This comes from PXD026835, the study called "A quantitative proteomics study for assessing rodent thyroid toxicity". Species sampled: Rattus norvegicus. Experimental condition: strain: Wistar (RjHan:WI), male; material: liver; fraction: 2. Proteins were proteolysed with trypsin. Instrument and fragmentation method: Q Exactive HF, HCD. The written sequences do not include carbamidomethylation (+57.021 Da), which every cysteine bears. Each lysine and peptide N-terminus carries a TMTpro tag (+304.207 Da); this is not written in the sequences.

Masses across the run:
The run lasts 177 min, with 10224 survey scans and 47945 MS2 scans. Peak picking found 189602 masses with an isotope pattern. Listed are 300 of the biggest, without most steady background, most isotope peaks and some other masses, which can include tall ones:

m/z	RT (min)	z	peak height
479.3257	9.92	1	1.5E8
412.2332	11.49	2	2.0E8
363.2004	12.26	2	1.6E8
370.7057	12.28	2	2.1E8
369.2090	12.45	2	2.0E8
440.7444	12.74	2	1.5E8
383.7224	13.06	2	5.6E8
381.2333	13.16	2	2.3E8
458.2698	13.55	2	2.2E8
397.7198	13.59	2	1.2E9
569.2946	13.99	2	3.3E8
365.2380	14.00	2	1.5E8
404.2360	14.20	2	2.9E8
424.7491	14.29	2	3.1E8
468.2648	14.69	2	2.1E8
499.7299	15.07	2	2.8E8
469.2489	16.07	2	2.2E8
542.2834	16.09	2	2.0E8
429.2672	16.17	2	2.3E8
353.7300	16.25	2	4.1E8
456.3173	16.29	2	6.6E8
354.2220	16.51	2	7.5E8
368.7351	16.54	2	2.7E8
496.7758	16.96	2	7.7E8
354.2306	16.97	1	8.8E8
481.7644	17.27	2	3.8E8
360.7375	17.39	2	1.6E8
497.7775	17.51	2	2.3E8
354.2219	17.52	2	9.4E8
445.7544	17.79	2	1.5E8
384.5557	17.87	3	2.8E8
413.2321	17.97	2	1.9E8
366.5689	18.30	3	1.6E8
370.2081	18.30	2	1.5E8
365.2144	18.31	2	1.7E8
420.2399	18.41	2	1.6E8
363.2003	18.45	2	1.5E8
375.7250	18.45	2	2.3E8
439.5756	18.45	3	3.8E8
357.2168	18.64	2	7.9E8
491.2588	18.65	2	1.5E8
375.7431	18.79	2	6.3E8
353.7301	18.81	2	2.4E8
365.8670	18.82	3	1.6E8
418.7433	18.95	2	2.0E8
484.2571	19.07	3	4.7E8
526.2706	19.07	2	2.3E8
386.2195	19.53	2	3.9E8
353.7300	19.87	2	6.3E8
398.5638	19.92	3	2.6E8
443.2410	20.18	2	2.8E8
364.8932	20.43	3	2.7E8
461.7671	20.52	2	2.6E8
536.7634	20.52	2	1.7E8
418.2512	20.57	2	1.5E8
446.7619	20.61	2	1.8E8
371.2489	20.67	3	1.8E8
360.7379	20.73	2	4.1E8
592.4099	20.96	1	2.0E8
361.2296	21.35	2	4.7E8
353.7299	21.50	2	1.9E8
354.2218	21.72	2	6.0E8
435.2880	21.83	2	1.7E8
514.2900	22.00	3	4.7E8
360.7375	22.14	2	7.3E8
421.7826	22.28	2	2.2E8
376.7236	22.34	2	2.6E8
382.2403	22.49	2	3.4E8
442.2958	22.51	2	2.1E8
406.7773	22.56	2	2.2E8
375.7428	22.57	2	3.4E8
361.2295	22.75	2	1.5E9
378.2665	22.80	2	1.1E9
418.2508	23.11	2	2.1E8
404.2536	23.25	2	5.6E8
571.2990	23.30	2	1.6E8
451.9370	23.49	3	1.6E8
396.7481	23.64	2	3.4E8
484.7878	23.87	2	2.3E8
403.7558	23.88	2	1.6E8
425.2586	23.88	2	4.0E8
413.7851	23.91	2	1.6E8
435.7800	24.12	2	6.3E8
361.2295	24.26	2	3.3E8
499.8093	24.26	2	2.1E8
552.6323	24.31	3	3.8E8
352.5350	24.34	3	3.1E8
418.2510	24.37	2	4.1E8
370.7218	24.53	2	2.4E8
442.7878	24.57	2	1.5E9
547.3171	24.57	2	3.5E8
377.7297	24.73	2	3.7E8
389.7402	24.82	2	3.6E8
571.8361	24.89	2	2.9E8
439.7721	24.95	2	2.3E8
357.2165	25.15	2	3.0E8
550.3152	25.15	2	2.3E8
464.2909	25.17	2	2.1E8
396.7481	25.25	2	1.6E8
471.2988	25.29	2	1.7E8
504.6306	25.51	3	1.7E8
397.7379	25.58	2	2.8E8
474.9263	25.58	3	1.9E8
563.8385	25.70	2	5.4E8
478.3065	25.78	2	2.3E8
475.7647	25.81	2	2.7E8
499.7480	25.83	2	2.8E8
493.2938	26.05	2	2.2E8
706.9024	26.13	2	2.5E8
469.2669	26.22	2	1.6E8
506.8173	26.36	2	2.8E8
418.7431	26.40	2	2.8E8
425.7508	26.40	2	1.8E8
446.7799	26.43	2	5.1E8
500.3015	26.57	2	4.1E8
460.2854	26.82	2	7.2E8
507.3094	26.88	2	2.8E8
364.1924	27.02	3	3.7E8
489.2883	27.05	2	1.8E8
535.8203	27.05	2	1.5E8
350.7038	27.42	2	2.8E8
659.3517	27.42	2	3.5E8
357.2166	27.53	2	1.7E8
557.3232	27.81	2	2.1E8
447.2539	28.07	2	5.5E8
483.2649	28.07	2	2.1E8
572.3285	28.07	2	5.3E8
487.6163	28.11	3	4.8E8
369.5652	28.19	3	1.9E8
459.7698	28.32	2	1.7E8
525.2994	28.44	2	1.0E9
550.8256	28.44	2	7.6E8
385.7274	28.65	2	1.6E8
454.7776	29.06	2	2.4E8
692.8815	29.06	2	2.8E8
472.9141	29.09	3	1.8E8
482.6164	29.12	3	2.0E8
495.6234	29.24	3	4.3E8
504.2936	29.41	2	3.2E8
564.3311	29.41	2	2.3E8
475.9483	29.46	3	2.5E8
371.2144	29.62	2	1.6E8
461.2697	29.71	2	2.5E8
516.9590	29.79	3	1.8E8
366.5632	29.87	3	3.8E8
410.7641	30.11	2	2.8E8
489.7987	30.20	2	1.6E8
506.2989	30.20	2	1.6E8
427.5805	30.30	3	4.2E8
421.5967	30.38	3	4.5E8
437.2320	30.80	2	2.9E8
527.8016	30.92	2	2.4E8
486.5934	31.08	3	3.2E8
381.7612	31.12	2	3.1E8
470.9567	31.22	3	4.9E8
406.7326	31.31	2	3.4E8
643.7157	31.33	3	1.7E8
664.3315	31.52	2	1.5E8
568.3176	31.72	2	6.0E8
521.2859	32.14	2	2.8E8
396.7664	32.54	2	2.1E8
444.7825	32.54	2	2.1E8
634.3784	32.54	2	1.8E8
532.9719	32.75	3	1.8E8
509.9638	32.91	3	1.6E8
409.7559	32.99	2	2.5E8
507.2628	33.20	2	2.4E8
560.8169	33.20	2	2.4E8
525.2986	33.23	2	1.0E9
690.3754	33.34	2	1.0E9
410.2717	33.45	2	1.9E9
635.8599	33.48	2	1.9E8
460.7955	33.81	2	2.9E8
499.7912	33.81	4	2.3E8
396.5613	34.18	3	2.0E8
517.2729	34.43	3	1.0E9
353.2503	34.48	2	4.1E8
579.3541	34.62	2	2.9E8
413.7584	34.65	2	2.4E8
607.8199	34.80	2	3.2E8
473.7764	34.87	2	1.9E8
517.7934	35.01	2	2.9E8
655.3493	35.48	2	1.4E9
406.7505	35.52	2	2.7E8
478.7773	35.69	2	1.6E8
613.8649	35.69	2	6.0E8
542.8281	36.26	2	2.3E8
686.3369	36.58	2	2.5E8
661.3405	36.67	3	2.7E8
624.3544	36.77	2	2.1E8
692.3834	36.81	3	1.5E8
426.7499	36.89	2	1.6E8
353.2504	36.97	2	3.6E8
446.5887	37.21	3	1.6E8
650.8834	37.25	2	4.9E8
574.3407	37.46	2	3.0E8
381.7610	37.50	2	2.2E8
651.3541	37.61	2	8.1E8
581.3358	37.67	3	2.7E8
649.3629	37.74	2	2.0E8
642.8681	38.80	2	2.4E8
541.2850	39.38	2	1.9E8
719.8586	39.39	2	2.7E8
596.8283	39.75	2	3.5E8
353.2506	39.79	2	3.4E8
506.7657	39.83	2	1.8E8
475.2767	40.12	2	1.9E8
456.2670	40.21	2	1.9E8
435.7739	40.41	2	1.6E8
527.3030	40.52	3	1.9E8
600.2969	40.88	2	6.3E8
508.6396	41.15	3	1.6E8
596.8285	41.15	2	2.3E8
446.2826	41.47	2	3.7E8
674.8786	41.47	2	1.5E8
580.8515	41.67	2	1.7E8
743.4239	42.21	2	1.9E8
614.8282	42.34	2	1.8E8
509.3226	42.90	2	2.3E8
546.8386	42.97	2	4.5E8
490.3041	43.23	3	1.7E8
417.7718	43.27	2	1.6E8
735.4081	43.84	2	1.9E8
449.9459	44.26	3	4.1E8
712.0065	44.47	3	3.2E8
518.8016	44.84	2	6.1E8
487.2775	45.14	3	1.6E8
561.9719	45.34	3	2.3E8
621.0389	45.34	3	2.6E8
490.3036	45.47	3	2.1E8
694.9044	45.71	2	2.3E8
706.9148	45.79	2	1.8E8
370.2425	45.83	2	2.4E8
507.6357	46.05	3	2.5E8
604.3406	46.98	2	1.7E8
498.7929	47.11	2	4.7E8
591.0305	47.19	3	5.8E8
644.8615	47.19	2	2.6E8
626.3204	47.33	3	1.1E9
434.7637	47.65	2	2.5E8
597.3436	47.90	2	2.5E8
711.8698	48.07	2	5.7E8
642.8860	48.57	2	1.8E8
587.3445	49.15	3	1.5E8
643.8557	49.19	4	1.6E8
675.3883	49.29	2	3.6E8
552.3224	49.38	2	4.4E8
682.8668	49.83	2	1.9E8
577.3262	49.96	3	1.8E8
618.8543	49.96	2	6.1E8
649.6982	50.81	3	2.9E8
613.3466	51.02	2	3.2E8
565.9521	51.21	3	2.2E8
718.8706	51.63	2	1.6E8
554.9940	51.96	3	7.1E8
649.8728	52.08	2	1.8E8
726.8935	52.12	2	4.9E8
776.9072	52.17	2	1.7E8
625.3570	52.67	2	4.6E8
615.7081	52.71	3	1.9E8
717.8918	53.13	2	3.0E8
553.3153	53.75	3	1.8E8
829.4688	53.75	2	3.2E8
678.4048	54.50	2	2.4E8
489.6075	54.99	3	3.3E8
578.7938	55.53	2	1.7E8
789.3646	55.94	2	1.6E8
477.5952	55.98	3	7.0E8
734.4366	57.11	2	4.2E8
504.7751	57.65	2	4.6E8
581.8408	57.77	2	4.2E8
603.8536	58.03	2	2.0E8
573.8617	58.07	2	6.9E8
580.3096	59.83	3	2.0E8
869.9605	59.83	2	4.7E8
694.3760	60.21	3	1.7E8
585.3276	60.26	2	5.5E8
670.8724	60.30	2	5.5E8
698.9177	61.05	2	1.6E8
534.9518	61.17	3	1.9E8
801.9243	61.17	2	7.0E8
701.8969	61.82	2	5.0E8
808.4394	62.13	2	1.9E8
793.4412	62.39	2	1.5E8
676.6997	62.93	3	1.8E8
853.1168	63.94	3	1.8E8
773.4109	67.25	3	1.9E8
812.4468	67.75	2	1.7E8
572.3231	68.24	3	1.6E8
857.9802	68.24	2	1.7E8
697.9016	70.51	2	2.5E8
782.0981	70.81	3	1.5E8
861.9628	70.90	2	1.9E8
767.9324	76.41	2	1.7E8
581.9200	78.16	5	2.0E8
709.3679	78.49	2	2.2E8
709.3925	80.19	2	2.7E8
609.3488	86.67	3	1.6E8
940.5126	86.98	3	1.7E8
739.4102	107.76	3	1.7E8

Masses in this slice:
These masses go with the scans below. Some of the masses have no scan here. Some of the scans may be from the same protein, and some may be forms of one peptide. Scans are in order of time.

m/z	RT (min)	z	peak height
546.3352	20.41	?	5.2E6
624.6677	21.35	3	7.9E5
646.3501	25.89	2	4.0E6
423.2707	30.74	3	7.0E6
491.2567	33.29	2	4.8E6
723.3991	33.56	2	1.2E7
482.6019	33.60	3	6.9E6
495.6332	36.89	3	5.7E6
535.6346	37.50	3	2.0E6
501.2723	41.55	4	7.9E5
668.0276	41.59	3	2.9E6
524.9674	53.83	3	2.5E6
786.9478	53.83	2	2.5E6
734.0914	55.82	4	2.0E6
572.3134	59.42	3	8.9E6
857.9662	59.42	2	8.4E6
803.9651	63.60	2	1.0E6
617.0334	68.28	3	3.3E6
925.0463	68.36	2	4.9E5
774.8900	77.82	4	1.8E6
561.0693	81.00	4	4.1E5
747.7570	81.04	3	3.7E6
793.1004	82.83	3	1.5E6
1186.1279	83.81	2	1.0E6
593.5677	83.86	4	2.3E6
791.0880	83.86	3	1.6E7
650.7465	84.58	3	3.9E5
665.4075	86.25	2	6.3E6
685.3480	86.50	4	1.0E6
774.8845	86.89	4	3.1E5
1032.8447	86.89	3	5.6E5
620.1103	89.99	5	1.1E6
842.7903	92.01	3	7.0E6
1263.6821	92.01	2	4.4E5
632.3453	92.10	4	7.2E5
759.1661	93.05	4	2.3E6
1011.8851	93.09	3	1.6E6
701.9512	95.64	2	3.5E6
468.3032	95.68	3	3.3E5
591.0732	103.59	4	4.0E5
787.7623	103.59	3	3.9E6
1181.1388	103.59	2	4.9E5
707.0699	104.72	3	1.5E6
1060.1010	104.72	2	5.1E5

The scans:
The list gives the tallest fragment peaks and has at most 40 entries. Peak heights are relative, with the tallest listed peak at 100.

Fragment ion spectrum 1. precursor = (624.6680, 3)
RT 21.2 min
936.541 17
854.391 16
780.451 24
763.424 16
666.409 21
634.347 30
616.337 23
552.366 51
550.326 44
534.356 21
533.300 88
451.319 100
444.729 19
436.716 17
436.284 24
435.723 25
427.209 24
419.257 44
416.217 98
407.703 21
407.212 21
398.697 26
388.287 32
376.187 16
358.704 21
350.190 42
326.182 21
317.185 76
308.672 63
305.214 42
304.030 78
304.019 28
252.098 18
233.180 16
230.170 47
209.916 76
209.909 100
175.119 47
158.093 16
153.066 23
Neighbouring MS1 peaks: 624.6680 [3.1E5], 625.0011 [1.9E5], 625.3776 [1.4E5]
Suggested sequence: unknown

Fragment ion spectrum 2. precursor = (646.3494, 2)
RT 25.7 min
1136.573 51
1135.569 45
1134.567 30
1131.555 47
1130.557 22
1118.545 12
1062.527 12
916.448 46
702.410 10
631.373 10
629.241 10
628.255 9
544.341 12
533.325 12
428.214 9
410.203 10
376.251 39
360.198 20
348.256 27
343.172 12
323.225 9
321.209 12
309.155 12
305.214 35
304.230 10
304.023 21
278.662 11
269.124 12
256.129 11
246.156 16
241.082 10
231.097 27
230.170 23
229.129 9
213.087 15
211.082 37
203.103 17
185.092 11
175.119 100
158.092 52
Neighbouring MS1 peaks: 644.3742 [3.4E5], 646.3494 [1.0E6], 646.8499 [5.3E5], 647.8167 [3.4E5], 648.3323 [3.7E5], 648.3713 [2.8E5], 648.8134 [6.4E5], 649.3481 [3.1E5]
Suggested sequence: APASATENAR
Estimated probability: 99%
Runners-up: nothing close
Assignments: 158.092 -> y1-NH3 | 175.119 -> y1 | 203.103 -> int(TE-CO) | 213.087 -> int(TE-H2O) | 229.129 -> y2-NH3 | 231.097 -> int(TE) | 246.156 -> y2 | 256.129 -> int(PAS) | 305.214 -> whole tag | 343.172 -> y3-NH3 | 348.256 -> a1 | 360.198 -> y3 | 376.251 -> b1 | 410.203 -> y8++ | 428.214 -> int(PASAT) | 544.341 -> b3 | 631.373 -> b4 | 702.410 -> b5 | 916.448 -> y9

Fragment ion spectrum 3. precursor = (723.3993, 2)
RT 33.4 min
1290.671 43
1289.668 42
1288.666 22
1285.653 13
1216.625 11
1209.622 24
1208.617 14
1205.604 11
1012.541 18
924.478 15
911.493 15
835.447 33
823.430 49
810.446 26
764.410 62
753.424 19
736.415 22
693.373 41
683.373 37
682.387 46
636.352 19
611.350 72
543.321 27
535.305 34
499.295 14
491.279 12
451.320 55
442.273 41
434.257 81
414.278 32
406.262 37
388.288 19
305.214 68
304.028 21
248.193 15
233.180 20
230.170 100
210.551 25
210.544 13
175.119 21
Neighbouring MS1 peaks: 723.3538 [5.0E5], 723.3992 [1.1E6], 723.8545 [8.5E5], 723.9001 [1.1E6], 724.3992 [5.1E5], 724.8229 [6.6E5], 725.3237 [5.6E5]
Suggested sequence: ETTGAACK
Estimated probability: 99%
Runners-up: nothing close
Assignments: 305.214 -> whole tag | 406.262 -> a1 | 434.257 -> b1 | 451.320 -> y1 | 535.305 -> b2 | 611.350 -> y2 | 636.352 -> b3 | 682.387 -> y3 | 693.373 -> b4 | 736.415 -> a5 | 753.424 -> y4 | 764.410 -> b5 | 810.446 -> y5 | 835.447 -> b6 | 911.493 -> y6 | 1012.541 -> y7

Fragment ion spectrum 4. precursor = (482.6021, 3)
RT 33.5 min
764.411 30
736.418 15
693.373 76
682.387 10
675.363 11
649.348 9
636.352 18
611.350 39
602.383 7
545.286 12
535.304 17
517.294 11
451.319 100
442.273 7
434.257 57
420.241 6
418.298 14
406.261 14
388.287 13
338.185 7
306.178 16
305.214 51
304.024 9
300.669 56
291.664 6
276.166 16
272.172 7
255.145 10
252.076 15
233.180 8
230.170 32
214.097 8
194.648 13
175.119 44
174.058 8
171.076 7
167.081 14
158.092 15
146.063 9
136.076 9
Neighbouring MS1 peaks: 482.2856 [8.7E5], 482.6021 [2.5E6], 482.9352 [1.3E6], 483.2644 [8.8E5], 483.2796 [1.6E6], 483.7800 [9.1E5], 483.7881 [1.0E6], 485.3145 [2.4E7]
The same neutral mass as scan 3, at another charge and at about the same time. Recurring here: that scan's b1, b2, b3, b4, b5, y1, y2 and y3.
Suggested sequence: ETTGAACK
Estimated probability: 99%
Runners-up: nothing close
Assignments: 305.214 -> whole tag | 306.178 -> y2++ | 338.185 -> y7+++ | 406.261 -> a1 | 434.257 -> b1 | 451.319 -> y1 | 517.294 -> b2-H2O | 535.304 -> b2 | 611.350 -> y2 | 636.352 -> b3 | 675.363 -> b4-H2O | 682.387 -> y3 | 693.373 -> b4 | 736.418 -> a5 | 764.411 -> b5

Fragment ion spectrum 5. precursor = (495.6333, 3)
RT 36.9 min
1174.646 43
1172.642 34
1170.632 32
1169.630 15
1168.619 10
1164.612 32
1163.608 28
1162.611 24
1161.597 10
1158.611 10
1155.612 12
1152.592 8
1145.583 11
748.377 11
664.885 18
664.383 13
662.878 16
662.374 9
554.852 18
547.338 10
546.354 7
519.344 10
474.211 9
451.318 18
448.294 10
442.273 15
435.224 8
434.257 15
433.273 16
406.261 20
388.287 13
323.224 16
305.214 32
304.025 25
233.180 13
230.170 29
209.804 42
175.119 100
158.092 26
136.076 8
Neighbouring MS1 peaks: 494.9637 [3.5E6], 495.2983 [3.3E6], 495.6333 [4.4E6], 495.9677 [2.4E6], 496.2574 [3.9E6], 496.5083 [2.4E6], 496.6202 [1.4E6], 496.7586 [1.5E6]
Suggested sequence: KGTVNAMR
Estimated probability: 99%
Runners-up: nothing close
Assignments: 158.092 -> y1-NH3 | 175.119 -> y1 | 305.214 -> whole tag | 448.294 -> b3++ | 474.211 -> y4-NH3 | 554.852 -> b5++ | 748.377 -> y7

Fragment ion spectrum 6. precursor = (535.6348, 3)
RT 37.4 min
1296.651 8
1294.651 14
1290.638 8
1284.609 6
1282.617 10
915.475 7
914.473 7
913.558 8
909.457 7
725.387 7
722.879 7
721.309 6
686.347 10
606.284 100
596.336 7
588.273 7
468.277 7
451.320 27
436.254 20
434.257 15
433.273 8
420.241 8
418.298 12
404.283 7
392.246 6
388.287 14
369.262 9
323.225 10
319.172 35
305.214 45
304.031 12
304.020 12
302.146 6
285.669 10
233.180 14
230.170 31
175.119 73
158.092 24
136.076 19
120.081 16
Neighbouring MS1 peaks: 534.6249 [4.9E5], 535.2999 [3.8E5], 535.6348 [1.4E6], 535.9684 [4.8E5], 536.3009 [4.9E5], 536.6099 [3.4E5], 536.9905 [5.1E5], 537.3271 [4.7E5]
Suggested sequence: KFDGTEGSR
Estimated probability: 99%
Runners-up: nothing close
Assignments: 120.081 -> imm. F | 158.092 -> y1-NH3 | 175.119 -> y1 | 302.146 -> y3-NH3 | 305.214 -> whole tag | 319.172 -> y3 | 369.262 -> b1++ | 588.273 -> y6-H2O | 606.284 -> y6 | 721.309 -> y7

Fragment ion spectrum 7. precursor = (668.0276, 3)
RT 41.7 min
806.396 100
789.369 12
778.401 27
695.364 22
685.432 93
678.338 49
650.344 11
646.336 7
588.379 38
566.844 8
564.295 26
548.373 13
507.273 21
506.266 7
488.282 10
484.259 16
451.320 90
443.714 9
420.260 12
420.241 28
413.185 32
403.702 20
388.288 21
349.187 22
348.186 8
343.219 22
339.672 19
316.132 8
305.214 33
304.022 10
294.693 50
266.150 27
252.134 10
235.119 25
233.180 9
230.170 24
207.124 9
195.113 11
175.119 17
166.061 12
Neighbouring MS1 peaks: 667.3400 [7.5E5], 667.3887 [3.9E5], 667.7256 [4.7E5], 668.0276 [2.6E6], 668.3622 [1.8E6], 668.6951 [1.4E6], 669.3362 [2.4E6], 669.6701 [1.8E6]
Suggested sequence: DSGNQPPAM(+15.99)VPHK
Estimated probability: 99%
Runners-up: nothing close
Assignments: 195.113 -> int(PP) | 207.124 -> int(PH-CO) | 235.119 -> int(PH) | 266.150 -> int(PPA) | 294.693 -> y2++ | 305.214 -> whole tag | 316.132 -> int(PAM(+15.99)) | 343.219 -> y3++ | 413.185 -> int(PPAM(+15.99)) | 420.241 -> b1 | 451.320 -> y1 | 507.273 -> b2 | 564.295 -> b3 | 588.379 -> y2 | 650.344 -> a4 | 678.338 -> b4 | 685.432 -> y3 | 778.401 -> a5 | 789.369 -> b5-NH3 | 806.396 -> b5

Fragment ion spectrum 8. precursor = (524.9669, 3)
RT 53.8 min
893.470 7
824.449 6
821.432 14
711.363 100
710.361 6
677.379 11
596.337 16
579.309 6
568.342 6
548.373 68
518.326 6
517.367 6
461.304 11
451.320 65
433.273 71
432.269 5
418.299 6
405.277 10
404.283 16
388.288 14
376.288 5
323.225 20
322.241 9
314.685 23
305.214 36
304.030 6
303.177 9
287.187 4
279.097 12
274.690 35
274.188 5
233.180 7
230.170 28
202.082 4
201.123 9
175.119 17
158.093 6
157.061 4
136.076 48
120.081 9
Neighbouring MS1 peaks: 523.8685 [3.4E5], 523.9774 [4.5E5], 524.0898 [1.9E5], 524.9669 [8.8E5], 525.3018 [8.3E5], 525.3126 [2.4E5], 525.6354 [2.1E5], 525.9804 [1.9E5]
Suggested sequence: QYDISNPK
Estimated probability: 99%
Runners-up: nothing close
Assignments: 136.076 -> imm. Y | 201.123 -> int(IS) | 202.082 -> int(SN) | 274.690 -> y2++ | 279.097 -> int(YD) | 305.214 -> whole tag | 405.277 -> a1 | 433.273 -> b1 | 451.320 -> y1 | 548.373 -> y2 | 568.342 -> a2 | 579.309 -> b2-NH3 | 596.337 -> b2 | 711.363 -> b3 | 824.449 -> b4 | 893.470 -> b5-H2O

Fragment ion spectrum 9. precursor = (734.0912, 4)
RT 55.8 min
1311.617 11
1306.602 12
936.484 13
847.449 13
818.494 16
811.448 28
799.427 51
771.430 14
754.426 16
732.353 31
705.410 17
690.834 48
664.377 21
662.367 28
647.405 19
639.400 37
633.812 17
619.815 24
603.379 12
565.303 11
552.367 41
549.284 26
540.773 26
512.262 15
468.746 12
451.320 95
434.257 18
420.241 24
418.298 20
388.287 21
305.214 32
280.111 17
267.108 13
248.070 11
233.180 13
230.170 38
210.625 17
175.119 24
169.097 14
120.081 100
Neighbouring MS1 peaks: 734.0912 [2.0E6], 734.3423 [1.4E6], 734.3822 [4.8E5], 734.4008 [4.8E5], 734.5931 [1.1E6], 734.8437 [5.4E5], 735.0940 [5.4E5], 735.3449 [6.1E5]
Suggested sequence: DELHHSGWNTCSSCFGDSTK
Estimated probability: 99%
Runners-up: nothing close
Assignments: 120.081 -> imm. F | 248.070 -> int(CS) | 305.214 -> whole tag | 420.241 -> b1 | 451.320 -> y1 | 468.746 -> b5++ | 512.262 -> b6++ | 540.773 -> b7++ | 549.284 -> b2 | 552.367 -> y2 | 633.812 -> b8++ | 639.400 -> y3 | 662.367 -> b3 | 690.834 -> b9++ | 732.353 -> b10-H2O++ | 754.426 -> y4 | 771.430 -> a4 | 799.427 -> b4 | 811.448 -> y5 | 936.484 -> b5

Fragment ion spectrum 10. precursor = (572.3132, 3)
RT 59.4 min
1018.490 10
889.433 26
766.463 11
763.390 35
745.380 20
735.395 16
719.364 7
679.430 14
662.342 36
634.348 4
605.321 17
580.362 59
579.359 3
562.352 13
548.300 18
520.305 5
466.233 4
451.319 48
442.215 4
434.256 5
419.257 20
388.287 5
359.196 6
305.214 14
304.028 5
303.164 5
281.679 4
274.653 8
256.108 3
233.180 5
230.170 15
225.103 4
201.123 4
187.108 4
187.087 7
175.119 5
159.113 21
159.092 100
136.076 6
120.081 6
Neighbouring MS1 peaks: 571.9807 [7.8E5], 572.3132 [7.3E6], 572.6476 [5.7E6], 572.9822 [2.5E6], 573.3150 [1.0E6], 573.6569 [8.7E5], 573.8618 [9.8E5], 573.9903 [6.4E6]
Suggested sequence: NEGGTWSVEK
Estimated probability: 99%
Runners-up: nothing close
Assignments: 159.092 -> imm. W | 159.113 -> int(SV-CO) | 187.108 -> int(SV) | 281.679 -> y2-H2O++ | 305.214 -> whole tag | 419.257 -> b1 | 451.319 -> y1 | 520.305 -> a2 | 548.300 -> b2 | 562.352 -> y2-H2O | 580.362 -> y2 | 605.321 -> b3 | 634.348 -> a4 | 662.342 -> b4 | 679.430 -> y3 | 735.395 -> a5 | 745.380 -> b5-H2O | 763.390 -> b5 | 766.463 -> y4 | 1018.490 -> b7-H2O

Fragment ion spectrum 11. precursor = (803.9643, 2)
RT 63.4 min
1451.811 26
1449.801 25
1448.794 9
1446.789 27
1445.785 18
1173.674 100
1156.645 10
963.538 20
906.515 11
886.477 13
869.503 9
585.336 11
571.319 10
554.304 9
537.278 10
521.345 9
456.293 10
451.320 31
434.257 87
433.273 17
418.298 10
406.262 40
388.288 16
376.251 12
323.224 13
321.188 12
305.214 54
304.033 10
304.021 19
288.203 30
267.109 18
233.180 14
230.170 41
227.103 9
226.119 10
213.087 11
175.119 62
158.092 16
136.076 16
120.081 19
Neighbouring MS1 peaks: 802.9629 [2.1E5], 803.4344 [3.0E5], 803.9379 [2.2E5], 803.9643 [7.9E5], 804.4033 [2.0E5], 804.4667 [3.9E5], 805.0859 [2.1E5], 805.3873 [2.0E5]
Suggested sequence: EPLGPALAHELR
Estimated probability: 99%
Runners-up: nothing close
Assignments: 158.092 -> y1-NH3 | 175.119 -> y1 | 226.119 -> int(GPA) | 267.109 -> int(HE) | 288.203 -> y2 | 305.214 -> whole tag | 406.262 -> a1 | 434.257 -> b1 | 537.278 -> y4-NH3 | 554.304 -> y4 | 869.503 -> b6 | 906.515 -> y8 | 963.538 -> y9 | 1156.645 -> y11-NH3 | 1173.674 -> y11

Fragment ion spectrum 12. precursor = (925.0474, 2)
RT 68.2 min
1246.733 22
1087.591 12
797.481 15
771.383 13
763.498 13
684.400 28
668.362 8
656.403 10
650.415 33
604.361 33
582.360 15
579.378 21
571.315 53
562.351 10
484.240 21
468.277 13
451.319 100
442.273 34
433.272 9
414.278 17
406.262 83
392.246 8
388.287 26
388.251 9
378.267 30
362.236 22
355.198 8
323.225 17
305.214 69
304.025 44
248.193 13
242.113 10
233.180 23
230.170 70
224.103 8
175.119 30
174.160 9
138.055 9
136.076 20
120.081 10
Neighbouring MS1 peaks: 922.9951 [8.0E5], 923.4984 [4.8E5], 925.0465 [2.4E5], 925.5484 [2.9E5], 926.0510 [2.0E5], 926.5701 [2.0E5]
Suggested sequence: HEIIQTLQMK
Estimated probability: 99%
Runners-up: nothing close
Assignments: 305.214 -> whole tag | 414.278 -> a1 | 442.273 -> b1 | 451.319 -> y1 | 571.315 -> b2 | 582.360 -> y2 | 656.403 -> a3 | 684.400 -> b3 | 797.481 -> b4

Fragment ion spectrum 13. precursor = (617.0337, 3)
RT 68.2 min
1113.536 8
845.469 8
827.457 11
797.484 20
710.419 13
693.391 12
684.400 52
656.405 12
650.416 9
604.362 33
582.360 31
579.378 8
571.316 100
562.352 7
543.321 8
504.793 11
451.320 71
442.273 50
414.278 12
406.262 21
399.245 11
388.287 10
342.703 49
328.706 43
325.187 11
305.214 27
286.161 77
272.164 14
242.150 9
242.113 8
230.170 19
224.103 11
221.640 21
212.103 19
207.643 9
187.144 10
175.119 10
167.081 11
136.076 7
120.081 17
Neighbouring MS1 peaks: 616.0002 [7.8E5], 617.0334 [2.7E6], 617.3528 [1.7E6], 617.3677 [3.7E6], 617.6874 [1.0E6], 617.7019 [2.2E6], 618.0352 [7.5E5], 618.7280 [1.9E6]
Same neutral mass as scan 12, in a different charge state and at about the same time. Shared peaks include scan 12's b1, b2, b3, b4, y1 and y2.
Suggested sequence: HEIIQTLQMK
Estimated probability: 99%
Runners-up: nothing close
Assignments: 221.640 -> b1++ | 242.150 -> int(IQ) | 286.161 -> b2++ | 305.214 -> whole tag | 342.703 -> b3++ | 399.245 -> b4++ | 414.278 -> a1 | 442.273 -> b1 | 451.320 -> y1 | 504.793 -> b6-H2O++ | 543.321 -> a2 | 571.316 -> b2 | 582.360 -> y2 | 656.405 -> a3 | 684.400 -> b3 | 693.391 -> y3-NH3 | 710.419 -> y3 | 797.484 -> b4

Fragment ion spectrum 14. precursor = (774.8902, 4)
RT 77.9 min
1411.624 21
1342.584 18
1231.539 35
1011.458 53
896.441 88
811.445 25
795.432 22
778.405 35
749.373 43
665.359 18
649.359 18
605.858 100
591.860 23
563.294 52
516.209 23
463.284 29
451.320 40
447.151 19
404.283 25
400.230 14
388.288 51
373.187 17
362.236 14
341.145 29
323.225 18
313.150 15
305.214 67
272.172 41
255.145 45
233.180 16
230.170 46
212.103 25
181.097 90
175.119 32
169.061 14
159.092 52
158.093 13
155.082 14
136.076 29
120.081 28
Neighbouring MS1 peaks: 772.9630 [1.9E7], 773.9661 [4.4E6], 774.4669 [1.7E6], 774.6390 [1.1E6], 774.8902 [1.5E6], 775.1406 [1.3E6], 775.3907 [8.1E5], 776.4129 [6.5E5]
Suggested sequence: GTWEKPGGEAPM(+15.99)GYDFWYQPR
Estimated probability: 90%
Runners-up: nothing close
Assignments: 120.081 -> imm. F | 136.076 -> imm. Y | 155.082 -> int(PG) | 158.093 -> y1-NH3 | 159.092 -> imm. W | 175.119 -> y1 | 212.103 -> int(PGG) | 255.145 -> y2-NH3 | 272.172 -> y2 | 305.214 -> whole tag | 341.145 -> int(PGGE) | 362.236 -> b1 | 400.230 -> y3 | 463.284 -> b2 | 563.294 -> y4 | 605.858 -> b5++ | 649.359 -> b3 | 749.373 -> y5 | 778.405 -> b4 | 811.445 -> b10++ | 896.441 -> y6

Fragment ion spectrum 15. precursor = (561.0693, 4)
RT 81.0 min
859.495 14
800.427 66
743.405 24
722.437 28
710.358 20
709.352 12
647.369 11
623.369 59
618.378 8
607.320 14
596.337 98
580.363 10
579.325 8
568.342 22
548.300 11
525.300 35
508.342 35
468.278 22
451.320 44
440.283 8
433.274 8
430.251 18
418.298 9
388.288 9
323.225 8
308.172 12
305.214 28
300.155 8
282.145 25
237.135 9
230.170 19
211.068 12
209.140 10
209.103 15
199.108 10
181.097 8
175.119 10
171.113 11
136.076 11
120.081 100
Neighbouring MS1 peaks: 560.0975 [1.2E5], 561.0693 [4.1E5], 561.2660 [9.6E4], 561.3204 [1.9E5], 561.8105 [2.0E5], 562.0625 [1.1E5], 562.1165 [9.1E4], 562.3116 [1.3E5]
Suggested sequence: YGAFGLPTTVAHVDGK
Estimated probability: 99%
Runners-up: nothing close
Assignments: 120.081 -> imm. F | 136.076 -> imm. Y | 171.113 -> int(GL) | 181.097 -> int(PT-H2O) | 199.108 -> int(PT) | 209.103 -> int(AH) | 209.140 -> int(HV-CO) | 237.135 -> int(HV) | 282.145 -> int(PTT-H2O) | 300.155 -> int(PTT) | 305.214 -> whole tag | 308.172 -> int(VAH) | 430.251 -> y5++ | 440.283 -> a1 | 451.320 -> y1 | 468.278 -> b1 | 508.342 -> y2 | 525.300 -> b2 | 568.342 -> a3 | 596.337 -> b3 | 607.320 -> int(PTTVAH) | 623.369 -> y3 | 722.437 -> y4 | 743.405 -> b4 | 800.427 -> b5 | 859.495 -> y5

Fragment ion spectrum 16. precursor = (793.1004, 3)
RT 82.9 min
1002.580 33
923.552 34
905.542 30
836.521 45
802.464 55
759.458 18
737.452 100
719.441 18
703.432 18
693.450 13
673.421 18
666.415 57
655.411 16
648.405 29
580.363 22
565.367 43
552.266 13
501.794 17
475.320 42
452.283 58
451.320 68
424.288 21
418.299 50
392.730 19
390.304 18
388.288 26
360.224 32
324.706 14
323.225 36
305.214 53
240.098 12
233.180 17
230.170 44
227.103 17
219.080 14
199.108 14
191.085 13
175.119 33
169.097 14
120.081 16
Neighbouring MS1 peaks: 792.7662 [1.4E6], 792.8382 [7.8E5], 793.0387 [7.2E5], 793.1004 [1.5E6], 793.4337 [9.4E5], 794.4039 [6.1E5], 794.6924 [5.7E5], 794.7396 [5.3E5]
Suggested sequence: FLTAVSMEQPEM(+15.99)LEK
Estimated probability: 60%
Runners-up: FLTAVSM(+15.99)EQPEMLEK (30%)
The doubt is over which residue is modified.
Assignments for the first candidate: 120.081 -> imm. F | 191.085 -> int(SM-CO) | 199.108 -> int(PE-CO) | 219.080 -> int(SM) | 227.103 -> int(PE) | 305.214 -> whole tag | 424.288 -> a1 | 451.320 -> y1 | 452.283 -> b1 | 565.367 -> b2 | 580.363 -> y2 | 648.405 -> b3-H2O | 666.415 -> b3 | 693.450 -> y3 | 719.441 -> b4-H2O | 737.452 -> b4 | 836.521 -> b5 | 905.542 -> b6-H2O | 923.552 -> b6 | 1002.580 -> y6-CH4SO

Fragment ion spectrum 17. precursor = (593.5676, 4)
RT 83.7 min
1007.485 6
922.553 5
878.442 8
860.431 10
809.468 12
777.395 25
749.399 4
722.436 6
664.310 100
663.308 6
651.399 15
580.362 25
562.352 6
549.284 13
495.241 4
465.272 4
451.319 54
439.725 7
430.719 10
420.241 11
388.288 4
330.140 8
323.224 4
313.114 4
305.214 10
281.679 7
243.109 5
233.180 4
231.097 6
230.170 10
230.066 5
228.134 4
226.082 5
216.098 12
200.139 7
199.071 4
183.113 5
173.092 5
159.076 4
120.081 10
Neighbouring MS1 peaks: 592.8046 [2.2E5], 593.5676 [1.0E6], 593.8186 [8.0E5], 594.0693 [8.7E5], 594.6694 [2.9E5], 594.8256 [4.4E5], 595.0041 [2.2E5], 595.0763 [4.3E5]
Suggested sequence: DEDITESQNILSAAEK
Estimated probability: 99%
Runners-up: nothing close
Assignments: 159.076 -> int(SA) | 200.139 -> int(NI-CO) | 216.098 -> int(SQ) | 228.134 -> int(NI) | 231.097 -> int(TE) | 243.109 -> int(QN) | 281.679 -> y2-H2O++ | 305.214 -> whole tag | 330.140 -> int(SQN) | 420.241 -> b1 | 451.319 -> y1 | 549.284 -> b2 | 562.352 -> y2-H2O | 580.362 -> y2 | 651.399 -> y3 | 664.310 -> b3 | 722.436 -> y4 | 749.399 -> a4 | 777.395 -> b4 | 809.468 -> y5 | 860.431 -> b5-H2O | 878.442 -> b5 | 922.553 -> y6 | 1007.485 -> b6

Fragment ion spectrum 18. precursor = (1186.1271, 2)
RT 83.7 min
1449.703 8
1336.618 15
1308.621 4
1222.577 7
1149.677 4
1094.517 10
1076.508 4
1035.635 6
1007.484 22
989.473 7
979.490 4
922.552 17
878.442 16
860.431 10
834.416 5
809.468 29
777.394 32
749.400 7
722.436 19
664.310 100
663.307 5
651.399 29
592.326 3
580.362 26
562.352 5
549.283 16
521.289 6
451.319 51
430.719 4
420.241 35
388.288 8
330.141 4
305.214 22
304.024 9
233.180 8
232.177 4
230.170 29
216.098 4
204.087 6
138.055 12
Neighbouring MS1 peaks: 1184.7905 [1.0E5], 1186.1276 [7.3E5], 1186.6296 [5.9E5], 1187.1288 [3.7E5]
Same neutral mass as scan 17, at another charge and at about the same time. Recurring here: scan 17's b5, b6, y1, y2, y3, y4, y5 and y6.
Suggested sequence: DEDITESQNILSAAEK
Estimated probability: 99%
Runners-up: nothing close
Assignments: 216.098 -> int(SQ) | 305.214 -> whole tag | 330.141 -> int(SQN) | 420.241 -> b1 | 451.319 -> y1 | 521.289 -> a2 | 549.283 -> b2 | 562.352 -> y2-H2O | 580.362 -> y2 | 651.399 -> y3 | 664.310 -> b3 | 722.436 -> y4 | 749.400 -> a4 | 777.394 -> b4 | 809.468 -> y5 | 860.431 -> b5-H2O | 878.442 -> b5 | 922.552 -> y6 | 979.490 -> a6 | 989.473 -> b6-H2O | 1007.484 -> b6 | 1035.635 -> y7 | 1076.508 -> b7-H2O | 1094.517 -> b7 | 1149.677 -> y8 | 1222.577 -> b8 | 1308.621 -> a9 | 1336.618 -> b9 | 1449.703 -> b10

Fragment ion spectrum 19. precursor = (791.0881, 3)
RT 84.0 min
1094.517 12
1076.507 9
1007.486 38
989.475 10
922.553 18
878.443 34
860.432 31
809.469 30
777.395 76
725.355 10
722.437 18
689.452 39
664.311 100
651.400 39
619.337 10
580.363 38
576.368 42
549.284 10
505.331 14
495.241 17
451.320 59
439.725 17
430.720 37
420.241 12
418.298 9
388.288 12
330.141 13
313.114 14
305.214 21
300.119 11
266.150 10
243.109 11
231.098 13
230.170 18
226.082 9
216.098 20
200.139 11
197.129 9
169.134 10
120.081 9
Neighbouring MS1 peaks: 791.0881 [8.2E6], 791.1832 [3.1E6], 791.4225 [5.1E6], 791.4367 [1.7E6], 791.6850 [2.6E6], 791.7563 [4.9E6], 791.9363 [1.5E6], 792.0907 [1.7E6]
Same neutral mass as scan 17, in a different charge state and at about the same time. The peaks in common include that scan's b5, b6, y1, y2, y3, y4, y5 and y6.
Suggested sequence: DEDITESQNILSAAEK
Estimated probability: 99%
Runners-up: nothing close
Assignments: 216.098 -> int(SQ) | 231.098 -> int(TE) | 243.109 -> int(QN) | 305.214 -> whole tag | 330.141 -> int(SQN) | 420.241 -> b1 | 451.320 -> y1 | 549.284 -> b2 | 580.363 -> y2 | 651.400 -> y3 | 664.311 -> b3 | 722.437 -> y4 | 777.395 -> b4 | 809.469 -> y5 | 860.432 -> b5-H2O | 878.443 -> b5 | 922.553 -> y6 | 989.475 -> b6-H2O | 1007.486 -> b6 | 1076.507 -> b7-H2O | 1094.517 -> b7

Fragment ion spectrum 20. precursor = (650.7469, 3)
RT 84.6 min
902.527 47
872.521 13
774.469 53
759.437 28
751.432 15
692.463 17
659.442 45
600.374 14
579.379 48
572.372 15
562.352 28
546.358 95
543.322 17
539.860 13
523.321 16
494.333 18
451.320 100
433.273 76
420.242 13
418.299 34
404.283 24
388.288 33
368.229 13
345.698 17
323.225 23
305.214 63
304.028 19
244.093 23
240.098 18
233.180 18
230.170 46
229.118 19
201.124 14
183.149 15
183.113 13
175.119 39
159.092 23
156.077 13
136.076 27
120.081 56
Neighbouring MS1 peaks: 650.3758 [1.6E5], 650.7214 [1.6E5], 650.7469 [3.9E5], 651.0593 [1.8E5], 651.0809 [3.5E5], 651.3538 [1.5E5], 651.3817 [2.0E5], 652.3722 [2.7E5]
Suggested sequence: DKLILPSIISSR
Estimated probability: 90%
Runners-up: nothing close
Assignments: 175.119 -> y1 | 305.214 -> whole tag | 420.242 -> b1 | 539.860 -> b4++ | 759.437 -> y7 | 872.521 -> y8

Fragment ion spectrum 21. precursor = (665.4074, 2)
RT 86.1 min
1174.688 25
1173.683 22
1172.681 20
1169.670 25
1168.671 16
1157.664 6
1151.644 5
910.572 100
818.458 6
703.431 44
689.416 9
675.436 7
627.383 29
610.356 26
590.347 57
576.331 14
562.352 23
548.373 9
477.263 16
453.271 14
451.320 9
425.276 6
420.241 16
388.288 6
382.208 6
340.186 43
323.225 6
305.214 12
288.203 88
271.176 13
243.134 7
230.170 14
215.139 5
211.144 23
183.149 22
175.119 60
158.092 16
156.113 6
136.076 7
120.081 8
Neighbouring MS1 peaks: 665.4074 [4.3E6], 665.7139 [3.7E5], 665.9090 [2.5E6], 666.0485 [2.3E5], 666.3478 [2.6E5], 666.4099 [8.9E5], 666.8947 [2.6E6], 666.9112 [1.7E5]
Suggested sequence: DGLIPLEIR
Estimated probability: 99%
Runners-up: nothing close
Assignments: 158.092 -> y1-NH3 | 175.119 -> y1 | 183.149 -> int(IP-CO) | 211.144 -> int(IP) | 215.139 -> int(LE-CO) | 243.134 -> int(LE) | 271.176 -> y2-NH3 | 288.203 -> y2 | 305.214 -> whole tag | 340.186 -> int(PLE) | 420.241 -> b1 | 453.271 -> int(IPLE) | 477.263 -> b2 | 562.352 -> a3 | 590.347 -> b3 | 610.356 -> y5-NH3 | 627.383 -> y5 | 675.436 -> a4 | 703.431 -> b4 | 910.572 -> y8

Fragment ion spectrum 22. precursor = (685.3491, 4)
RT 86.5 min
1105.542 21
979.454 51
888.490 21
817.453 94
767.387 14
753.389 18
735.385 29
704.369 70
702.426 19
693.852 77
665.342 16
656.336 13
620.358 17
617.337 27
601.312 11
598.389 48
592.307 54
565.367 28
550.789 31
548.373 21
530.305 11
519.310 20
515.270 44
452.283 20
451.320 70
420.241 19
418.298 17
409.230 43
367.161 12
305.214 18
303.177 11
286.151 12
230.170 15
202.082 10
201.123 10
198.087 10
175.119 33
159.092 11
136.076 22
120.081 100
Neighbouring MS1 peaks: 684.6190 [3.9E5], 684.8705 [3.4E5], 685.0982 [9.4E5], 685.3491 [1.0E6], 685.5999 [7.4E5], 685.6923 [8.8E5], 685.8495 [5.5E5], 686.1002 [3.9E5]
Suggested sequence: FLHDPDATQGFVGCALSSNIQR as its M+1 isotope
Estimated probability: 99%
Runners-up: nothing close
Assignments: 120.081 -> imm. F | 175.119 -> y1 | 201.123 -> int(LS) | 202.082 -> int(SN) | 286.151 -> y2-NH3 | 303.177 -> y2 | 305.214 -> whole tag | 409.230 -> b4++ | 452.283 -> b1 | 515.270 -> b6++ | 530.305 -> y4 | 550.789 -> b7++ | 565.367 -> b2 | 592.307 -> b8-H2O++ | 601.312 -> b8++ | 617.337 -> y5 | 656.336 -> b9-H2O++ | 665.342 -> b9++ | 693.852 -> b10++ | 702.426 -> b3 | 704.369 -> y6 | 767.387 -> b11++ | 817.453 -> b4 | 888.490 -> y8 | 1105.542 -> y10

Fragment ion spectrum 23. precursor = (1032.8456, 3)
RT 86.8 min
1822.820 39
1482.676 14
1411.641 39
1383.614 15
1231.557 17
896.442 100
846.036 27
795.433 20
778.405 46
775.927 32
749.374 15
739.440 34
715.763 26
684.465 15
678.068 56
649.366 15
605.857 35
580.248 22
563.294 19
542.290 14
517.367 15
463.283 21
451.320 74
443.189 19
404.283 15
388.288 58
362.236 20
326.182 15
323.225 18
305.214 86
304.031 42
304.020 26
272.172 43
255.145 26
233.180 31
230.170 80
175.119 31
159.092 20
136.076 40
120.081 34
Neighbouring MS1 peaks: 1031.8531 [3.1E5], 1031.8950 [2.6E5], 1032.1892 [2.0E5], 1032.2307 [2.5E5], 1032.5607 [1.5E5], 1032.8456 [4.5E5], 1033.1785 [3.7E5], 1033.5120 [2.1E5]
Same neutral mass as scan 14, at another charge, but 9 min later. The peaks in common include that scan's b3, b4, b5++, y1, y2, y4, y5 and y6.
Suggested sequence: GTWEKPGGEAPM(+15.99)GYDFWYQPR
Estimated probability: 99%
Runners-up: nothing close
Assignments: 120.081 -> imm. F | 136.076 -> imm. Y | 159.092 -> imm. W | 175.119 -> y1 | 255.145 -> y2-NH3 | 272.172 -> y2 | 305.214 -> whole tag | 362.236 -> b1 | 463.283 -> b2 | 563.294 -> y4 | 605.857 -> b5++ | 649.366 -> b3 | 749.374 -> y5 | 775.927 -> b9++ | 778.405 -> b4 | 896.442 -> y6 | 1231.557 -> y9 | 1411.641 -> y11-CH4SO | 1482.676 -> y12-CH4SO | 1822.820 -> y16-CH4SO

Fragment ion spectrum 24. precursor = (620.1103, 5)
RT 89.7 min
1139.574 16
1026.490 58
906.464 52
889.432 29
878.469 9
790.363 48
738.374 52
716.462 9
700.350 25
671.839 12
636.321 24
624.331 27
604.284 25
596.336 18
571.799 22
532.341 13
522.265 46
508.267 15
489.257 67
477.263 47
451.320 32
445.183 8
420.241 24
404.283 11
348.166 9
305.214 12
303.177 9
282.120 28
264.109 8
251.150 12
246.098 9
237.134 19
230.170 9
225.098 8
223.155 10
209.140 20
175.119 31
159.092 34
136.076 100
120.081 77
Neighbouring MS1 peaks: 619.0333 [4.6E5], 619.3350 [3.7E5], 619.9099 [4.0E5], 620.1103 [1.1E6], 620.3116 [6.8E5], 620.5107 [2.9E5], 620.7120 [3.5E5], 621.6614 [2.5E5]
Suggested sequence: DGFNPAHVEAGLYGSHIHVWDWQR as its M+1 isotope
Estimated probability: 99%
Runners-up: nothing close
Assignments: 120.081 -> imm. F | 136.076 -> imm. Y | 159.092 -> imm. W | 175.119 -> y1 | 209.140 -> int(HV-CO) | 223.155 -> int(HI-CO) | 225.098 -> int(SH) | 237.134 -> int(HV) | 251.150 -> int(HI) | 264.109 -> int(GSH-H2O) | 282.120 -> int(GSH) | 303.177 -> y2 | 305.214 -> whole tag | 420.241 -> b1 | 445.183 -> int(YGSH) | 477.263 -> b2 | 489.257 -> y3 | 522.265 -> b7++ | 571.799 -> b8++ | 596.336 -> a3 | 604.284 -> y4 | 624.331 -> b3 | 636.321 -> b9++ | 671.839 -> b10++ | 700.350 -> b11++ | 738.374 -> b4 | 790.363 -> y5 | 878.469 -> a6 | 889.432 -> y6 | 906.464 -> b6 | 1026.490 -> y7 | 1139.574 -> y8

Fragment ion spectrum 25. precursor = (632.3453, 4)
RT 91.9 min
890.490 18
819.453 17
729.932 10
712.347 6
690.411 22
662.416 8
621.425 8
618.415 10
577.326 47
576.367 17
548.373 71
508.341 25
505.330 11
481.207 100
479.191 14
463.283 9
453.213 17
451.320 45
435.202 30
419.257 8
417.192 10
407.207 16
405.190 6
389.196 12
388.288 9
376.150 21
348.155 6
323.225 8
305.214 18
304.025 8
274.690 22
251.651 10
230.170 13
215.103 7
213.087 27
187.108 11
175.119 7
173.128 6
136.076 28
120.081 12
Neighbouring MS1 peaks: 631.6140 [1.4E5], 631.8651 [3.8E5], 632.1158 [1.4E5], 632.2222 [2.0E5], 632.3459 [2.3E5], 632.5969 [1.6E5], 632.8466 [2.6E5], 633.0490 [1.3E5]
Suggested sequence: NTGIEAPDYLATVDVDPK
Estimated probability: 90%
Runners-up: nothing close
Assignments: 136.076 -> imm. Y | 274.690 -> y2++ | 305.214 -> whole tag | 376.150 -> int(PDY) | 419.257 -> b1 | 451.320 -> y1 | 548.373 -> y2 | 577.326 -> b3 | 662.416 -> a4 | 690.411 -> b4 | 819.453 -> b5 | 890.490 -> b6

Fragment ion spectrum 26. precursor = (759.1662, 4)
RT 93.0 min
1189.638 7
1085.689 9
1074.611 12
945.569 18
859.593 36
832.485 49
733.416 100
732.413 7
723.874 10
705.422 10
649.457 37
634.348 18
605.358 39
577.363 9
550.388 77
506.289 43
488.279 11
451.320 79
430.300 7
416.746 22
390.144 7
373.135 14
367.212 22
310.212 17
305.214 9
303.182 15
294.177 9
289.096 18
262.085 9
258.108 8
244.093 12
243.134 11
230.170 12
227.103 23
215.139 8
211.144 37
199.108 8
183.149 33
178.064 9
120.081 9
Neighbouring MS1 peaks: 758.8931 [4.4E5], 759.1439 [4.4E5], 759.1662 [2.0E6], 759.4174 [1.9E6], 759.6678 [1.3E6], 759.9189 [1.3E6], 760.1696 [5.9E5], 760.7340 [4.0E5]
Suggested sequence: GGSVQVLEDQELTCQPEPLVVK
Estimated probability: 99%
Runners-up: nothing close
Assignments: 183.149 -> int(PL-CO) | 199.108 -> int(PE-CO) | 211.144 -> int(PL) | 215.139 -> int(LT) | 227.103 -> int(PE) | 243.134 -> int(LE) | 244.093 -> int(DQ) | 258.108 -> int(QE) | 262.085 -> int(TC) | 289.096 -> int(CQ) | 305.214 -> whole tag | 310.212 -> int(PLV) | 373.135 -> int(EDQ) | 390.144 -> int(TCQ) | 430.300 -> y5++ | 451.320 -> y1 | 488.279 -> b3-H2O | 506.289 -> b3 | 550.388 -> y2 | 577.363 -> a4 | 605.358 -> b4 | 649.457 -> y3 | 705.422 -> a5 | 733.416 -> b5 | 832.485 -> b6 | 859.593 -> y5 | 945.569 -> b7 | 1074.611 -> b8 | 1085.689 -> y7 | 1189.638 -> b9

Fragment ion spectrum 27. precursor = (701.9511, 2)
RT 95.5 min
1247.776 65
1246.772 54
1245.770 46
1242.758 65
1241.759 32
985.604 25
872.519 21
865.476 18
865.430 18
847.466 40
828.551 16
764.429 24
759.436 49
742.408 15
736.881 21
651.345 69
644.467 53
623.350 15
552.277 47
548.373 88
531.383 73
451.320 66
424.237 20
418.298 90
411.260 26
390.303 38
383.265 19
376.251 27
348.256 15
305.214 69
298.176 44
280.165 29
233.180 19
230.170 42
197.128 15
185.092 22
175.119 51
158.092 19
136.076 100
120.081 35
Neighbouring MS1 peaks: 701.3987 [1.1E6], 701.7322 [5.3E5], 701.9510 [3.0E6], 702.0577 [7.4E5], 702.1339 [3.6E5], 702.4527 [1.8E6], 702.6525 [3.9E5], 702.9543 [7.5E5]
Relative to scan 20, this peptide measures about 547.33 Da lighter. Shared peaks include that scan's y1, y7 and y8.
Suggested sequence: LILPSIISSR
Estimated probability: 99%
Runners-up: nothing close
Assignments: 158.092 -> y1-NH3 | 175.119 -> y1 | 280.165 -> int(LPS-H2O) | 298.176 -> int(LPS) | 305.214 -> whole tag | 390.303 -> a1 | 411.260 -> int(ILPS) | 418.298 -> b1 | 531.383 -> b2 | 644.467 -> b3 | 742.408 -> y7-NH3 | 759.436 -> y7 | 828.551 -> b5 | 872.519 -> y8 | 985.604 -> y9

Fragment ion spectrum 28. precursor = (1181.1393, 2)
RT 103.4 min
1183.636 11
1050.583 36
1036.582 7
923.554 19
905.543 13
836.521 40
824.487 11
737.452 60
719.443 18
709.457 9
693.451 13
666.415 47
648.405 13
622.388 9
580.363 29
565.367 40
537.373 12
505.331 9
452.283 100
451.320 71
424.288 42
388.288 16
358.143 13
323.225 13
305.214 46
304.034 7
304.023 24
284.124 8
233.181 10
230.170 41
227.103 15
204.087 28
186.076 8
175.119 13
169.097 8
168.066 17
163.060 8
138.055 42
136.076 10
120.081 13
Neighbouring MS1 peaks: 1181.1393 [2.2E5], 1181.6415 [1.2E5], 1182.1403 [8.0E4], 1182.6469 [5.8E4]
Suggested sequence: FLTAVSMEQPEMLEK
Estimated probability: 99%
Runners-up: nothing close
Assignments: 120.081 -> imm. F | 227.103 -> int(PE) | 305.214 -> whole tag | 358.143 -> int(PEM) | 424.288 -> a1 | 451.320 -> y1 | 452.283 -> b1 | 537.373 -> a2 | 565.367 -> b2 | 580.363 -> y2 | 648.405 -> b3-H2O | 666.415 -> b3 | 693.451 -> y3 | 709.457 -> a4 | 719.443 -> b4-H2O | 737.452 -> b4 | 824.487 -> y4 | 836.521 -> b5 | 905.543 -> b6-H2O | 923.554 -> b6 | 1036.582 -> b7-H2O | 1050.583 -> y6 | 1183.636 -> b8

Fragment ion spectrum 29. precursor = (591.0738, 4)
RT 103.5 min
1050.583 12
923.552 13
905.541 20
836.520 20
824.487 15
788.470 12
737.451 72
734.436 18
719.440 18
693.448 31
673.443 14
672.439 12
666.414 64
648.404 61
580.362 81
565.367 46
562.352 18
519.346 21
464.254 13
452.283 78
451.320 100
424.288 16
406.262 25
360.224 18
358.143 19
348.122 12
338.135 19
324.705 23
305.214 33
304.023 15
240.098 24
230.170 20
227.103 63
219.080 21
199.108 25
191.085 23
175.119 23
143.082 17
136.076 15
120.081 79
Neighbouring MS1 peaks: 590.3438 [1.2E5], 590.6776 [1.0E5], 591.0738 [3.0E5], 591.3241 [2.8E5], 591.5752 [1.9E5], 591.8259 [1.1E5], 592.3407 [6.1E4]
The same neutral mass as scan 28, in a different charge state and at about the same time. The peaks in common include scan 28's b4, b5, b6, y1, y2, y3, y4 and y6.
Suggested sequence: FLTAVSMEQPEMLEK
Estimated probability: 99%
Runners-up: nothing close
Assignments: 120.081 -> imm. F | 191.085 -> int(SM-CO) | 199.108 -> int(PE-CO) | 219.080 -> int(SM) | 227.103 -> int(PE) | 305.214 -> whole tag | 348.122 -> int(SME) | 358.143 -> int(PEM) | 424.288 -> a1 | 451.320 -> y1 | 452.283 -> b1 | 562.352 -> y2-H2O | 565.367 -> b2 | 580.362 -> y2 | 648.404 -> b3-H2O | 666.414 -> b3 | 693.448 -> y3 | 719.440 -> b4-H2O | 737.451 -> b4 | 824.487 -> y4 | 836.520 -> b5 | 905.541 -> b6-H2O | 923.552 -> b6 | 1050.583 -> y6

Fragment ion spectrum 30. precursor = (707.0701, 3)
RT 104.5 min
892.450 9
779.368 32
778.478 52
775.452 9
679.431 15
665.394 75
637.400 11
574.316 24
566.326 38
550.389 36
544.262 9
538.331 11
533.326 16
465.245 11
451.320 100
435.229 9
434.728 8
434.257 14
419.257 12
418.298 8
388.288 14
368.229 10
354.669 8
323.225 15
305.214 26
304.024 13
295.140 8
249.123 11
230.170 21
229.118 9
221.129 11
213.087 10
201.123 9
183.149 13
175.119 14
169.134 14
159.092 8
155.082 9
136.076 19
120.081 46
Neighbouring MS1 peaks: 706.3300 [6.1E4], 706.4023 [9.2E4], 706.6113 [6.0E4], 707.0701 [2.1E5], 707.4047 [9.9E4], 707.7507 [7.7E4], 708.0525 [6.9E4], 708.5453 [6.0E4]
Suggested sequence: GGFVLLDGETFEVK
Estimated probability: 99%
Runners-up: nothing close
Assignments: 120.081 -> imm. F | 201.123 -> int(LD-CO) | 221.129 -> int(TF-CO) | 229.118 -> int(LD) | 249.123 -> int(TF) | 305.214 -> whole tag | 419.257 -> b2 | 451.320 -> y1 | 538.331 -> a3 | 550.389 -> y2 | 566.326 -> b3 | 637.400 -> a4 | 665.394 -> b4 | 679.431 -> y3 | 778.478 -> b5

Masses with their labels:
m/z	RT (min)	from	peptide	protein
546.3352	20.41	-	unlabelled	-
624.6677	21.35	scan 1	unlabelled	-
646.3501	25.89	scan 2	APASATENAR	Eml4
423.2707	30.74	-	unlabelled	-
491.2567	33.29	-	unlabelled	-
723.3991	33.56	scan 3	ETTGAACK	Gstk1
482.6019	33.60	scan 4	ETTGAACK	Gstk1
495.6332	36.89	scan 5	KGTVNAMR	Gstk1
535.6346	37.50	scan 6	KFDGTEGSR	Larp1
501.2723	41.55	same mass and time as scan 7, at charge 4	DSGNQPPAM(+15.99)VPHK	Gstk1
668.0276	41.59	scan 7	DSGNQPPAM(+15.99)VPHK	Gstk1
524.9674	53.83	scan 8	QYDISNPK	Selenbp1
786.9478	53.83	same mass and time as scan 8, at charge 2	QYDISNPK	Selenbp1
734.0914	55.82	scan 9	DELHHSGWNTCSSCFGDSTK	Selenbp1
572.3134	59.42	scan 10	NEGGTWSVEK	Selenbp1
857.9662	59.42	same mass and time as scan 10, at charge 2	NEGGTWSVEK	Selenbp1
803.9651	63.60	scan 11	EPLGPALAHELR	Selenbp1
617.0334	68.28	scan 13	HEIIQTLQMK	Selenbp1
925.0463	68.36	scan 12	HEIIQTLQMK	Selenbp1
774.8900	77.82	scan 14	GTWEKPGGEAPM(+15.99)GYDFWYQPR	Selenbp1
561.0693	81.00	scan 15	YGAFGLPTTVAHVDGK	Gstk1
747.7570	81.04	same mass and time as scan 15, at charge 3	YGAFGLPTTVAHVDGK	Gstk1
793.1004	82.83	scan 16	FLTAVSMEQPEM(+15.99)LEK (site uncertain)	Gstk1
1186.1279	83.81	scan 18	DEDITESQNILSAAEK	Gstk1
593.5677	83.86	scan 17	DEDITESQNILSAAEK	Gstk1
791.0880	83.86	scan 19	DEDITESQNILSAAEK	Gstk1
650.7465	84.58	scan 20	DKLILPSIISSR	Selenbp1
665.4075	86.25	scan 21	DGLIPLEIR	Selenbp1
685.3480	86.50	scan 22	FLHDPDATQGFVGCALSSNIQR as its M+1 isotope	Selenbp1
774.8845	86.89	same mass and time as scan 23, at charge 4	GTWEKPGGEAPM(+15.99)GYDFWYQPR	Selenbp1
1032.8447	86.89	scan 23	GTWEKPGGEAPM(+15.99)GYDFWYQPR	Selenbp1
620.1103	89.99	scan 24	DGFNPAHVEAGLYGSHIHVWDWQR as its M+1 isotope	Selenbp1
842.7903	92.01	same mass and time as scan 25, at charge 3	NTGIEAPDYLATVDVDPK	Selenbp1
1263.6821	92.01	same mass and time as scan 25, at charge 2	NTGIEAPDYLATVDVDPK	Selenbp1
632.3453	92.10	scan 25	NTGIEAPDYLATVDVDPK	Selenbp1
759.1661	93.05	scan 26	GGSVQVLEDQELTCQPEPLVVK	Selenbp1
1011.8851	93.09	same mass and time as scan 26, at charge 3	GGSVQVLEDQELTCQPEPLVVK	Selenbp1
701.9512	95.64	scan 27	LILPSIISSR	Selenbp1
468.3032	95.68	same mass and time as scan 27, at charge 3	LILPSIISSR	Selenbp1
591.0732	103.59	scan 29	FLTAVSMEQPEMLEK	Gstk1
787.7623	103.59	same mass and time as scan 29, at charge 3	FLTAVSMEQPEMLEK	Gstk1
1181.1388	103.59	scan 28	FLTAVSMEQPEMLEK	Gstk1
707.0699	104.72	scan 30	GGFVLLDGETFEVK	Selenbp1
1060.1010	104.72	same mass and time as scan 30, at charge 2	GGFVLLDGETFEVK	Selenbp1

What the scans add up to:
- Scans 3, 4, 5, 7, 15, 16, 17, 18, 19, 28 and 29: 6 peptides of Glutathione S-transferase kappa 1 (Gstk1, P24473). These scans cover residues 50-62, 94-116, 129-144 and 170-193 of its 226 residues.
- Scans 8, 9, 10, 11, 12, 13, 14, 20, 21, 22, 23, 24, 25, 26, 27 and 30: 14 peptides of Methanethiol oxidase (Selenbp1, Q8VIF7). These scans cover residues 35-52, 70-89, 92-103, 161-195, 212-276, 280-289, 334-341, 358-379 and 449-460 of its 472 residues.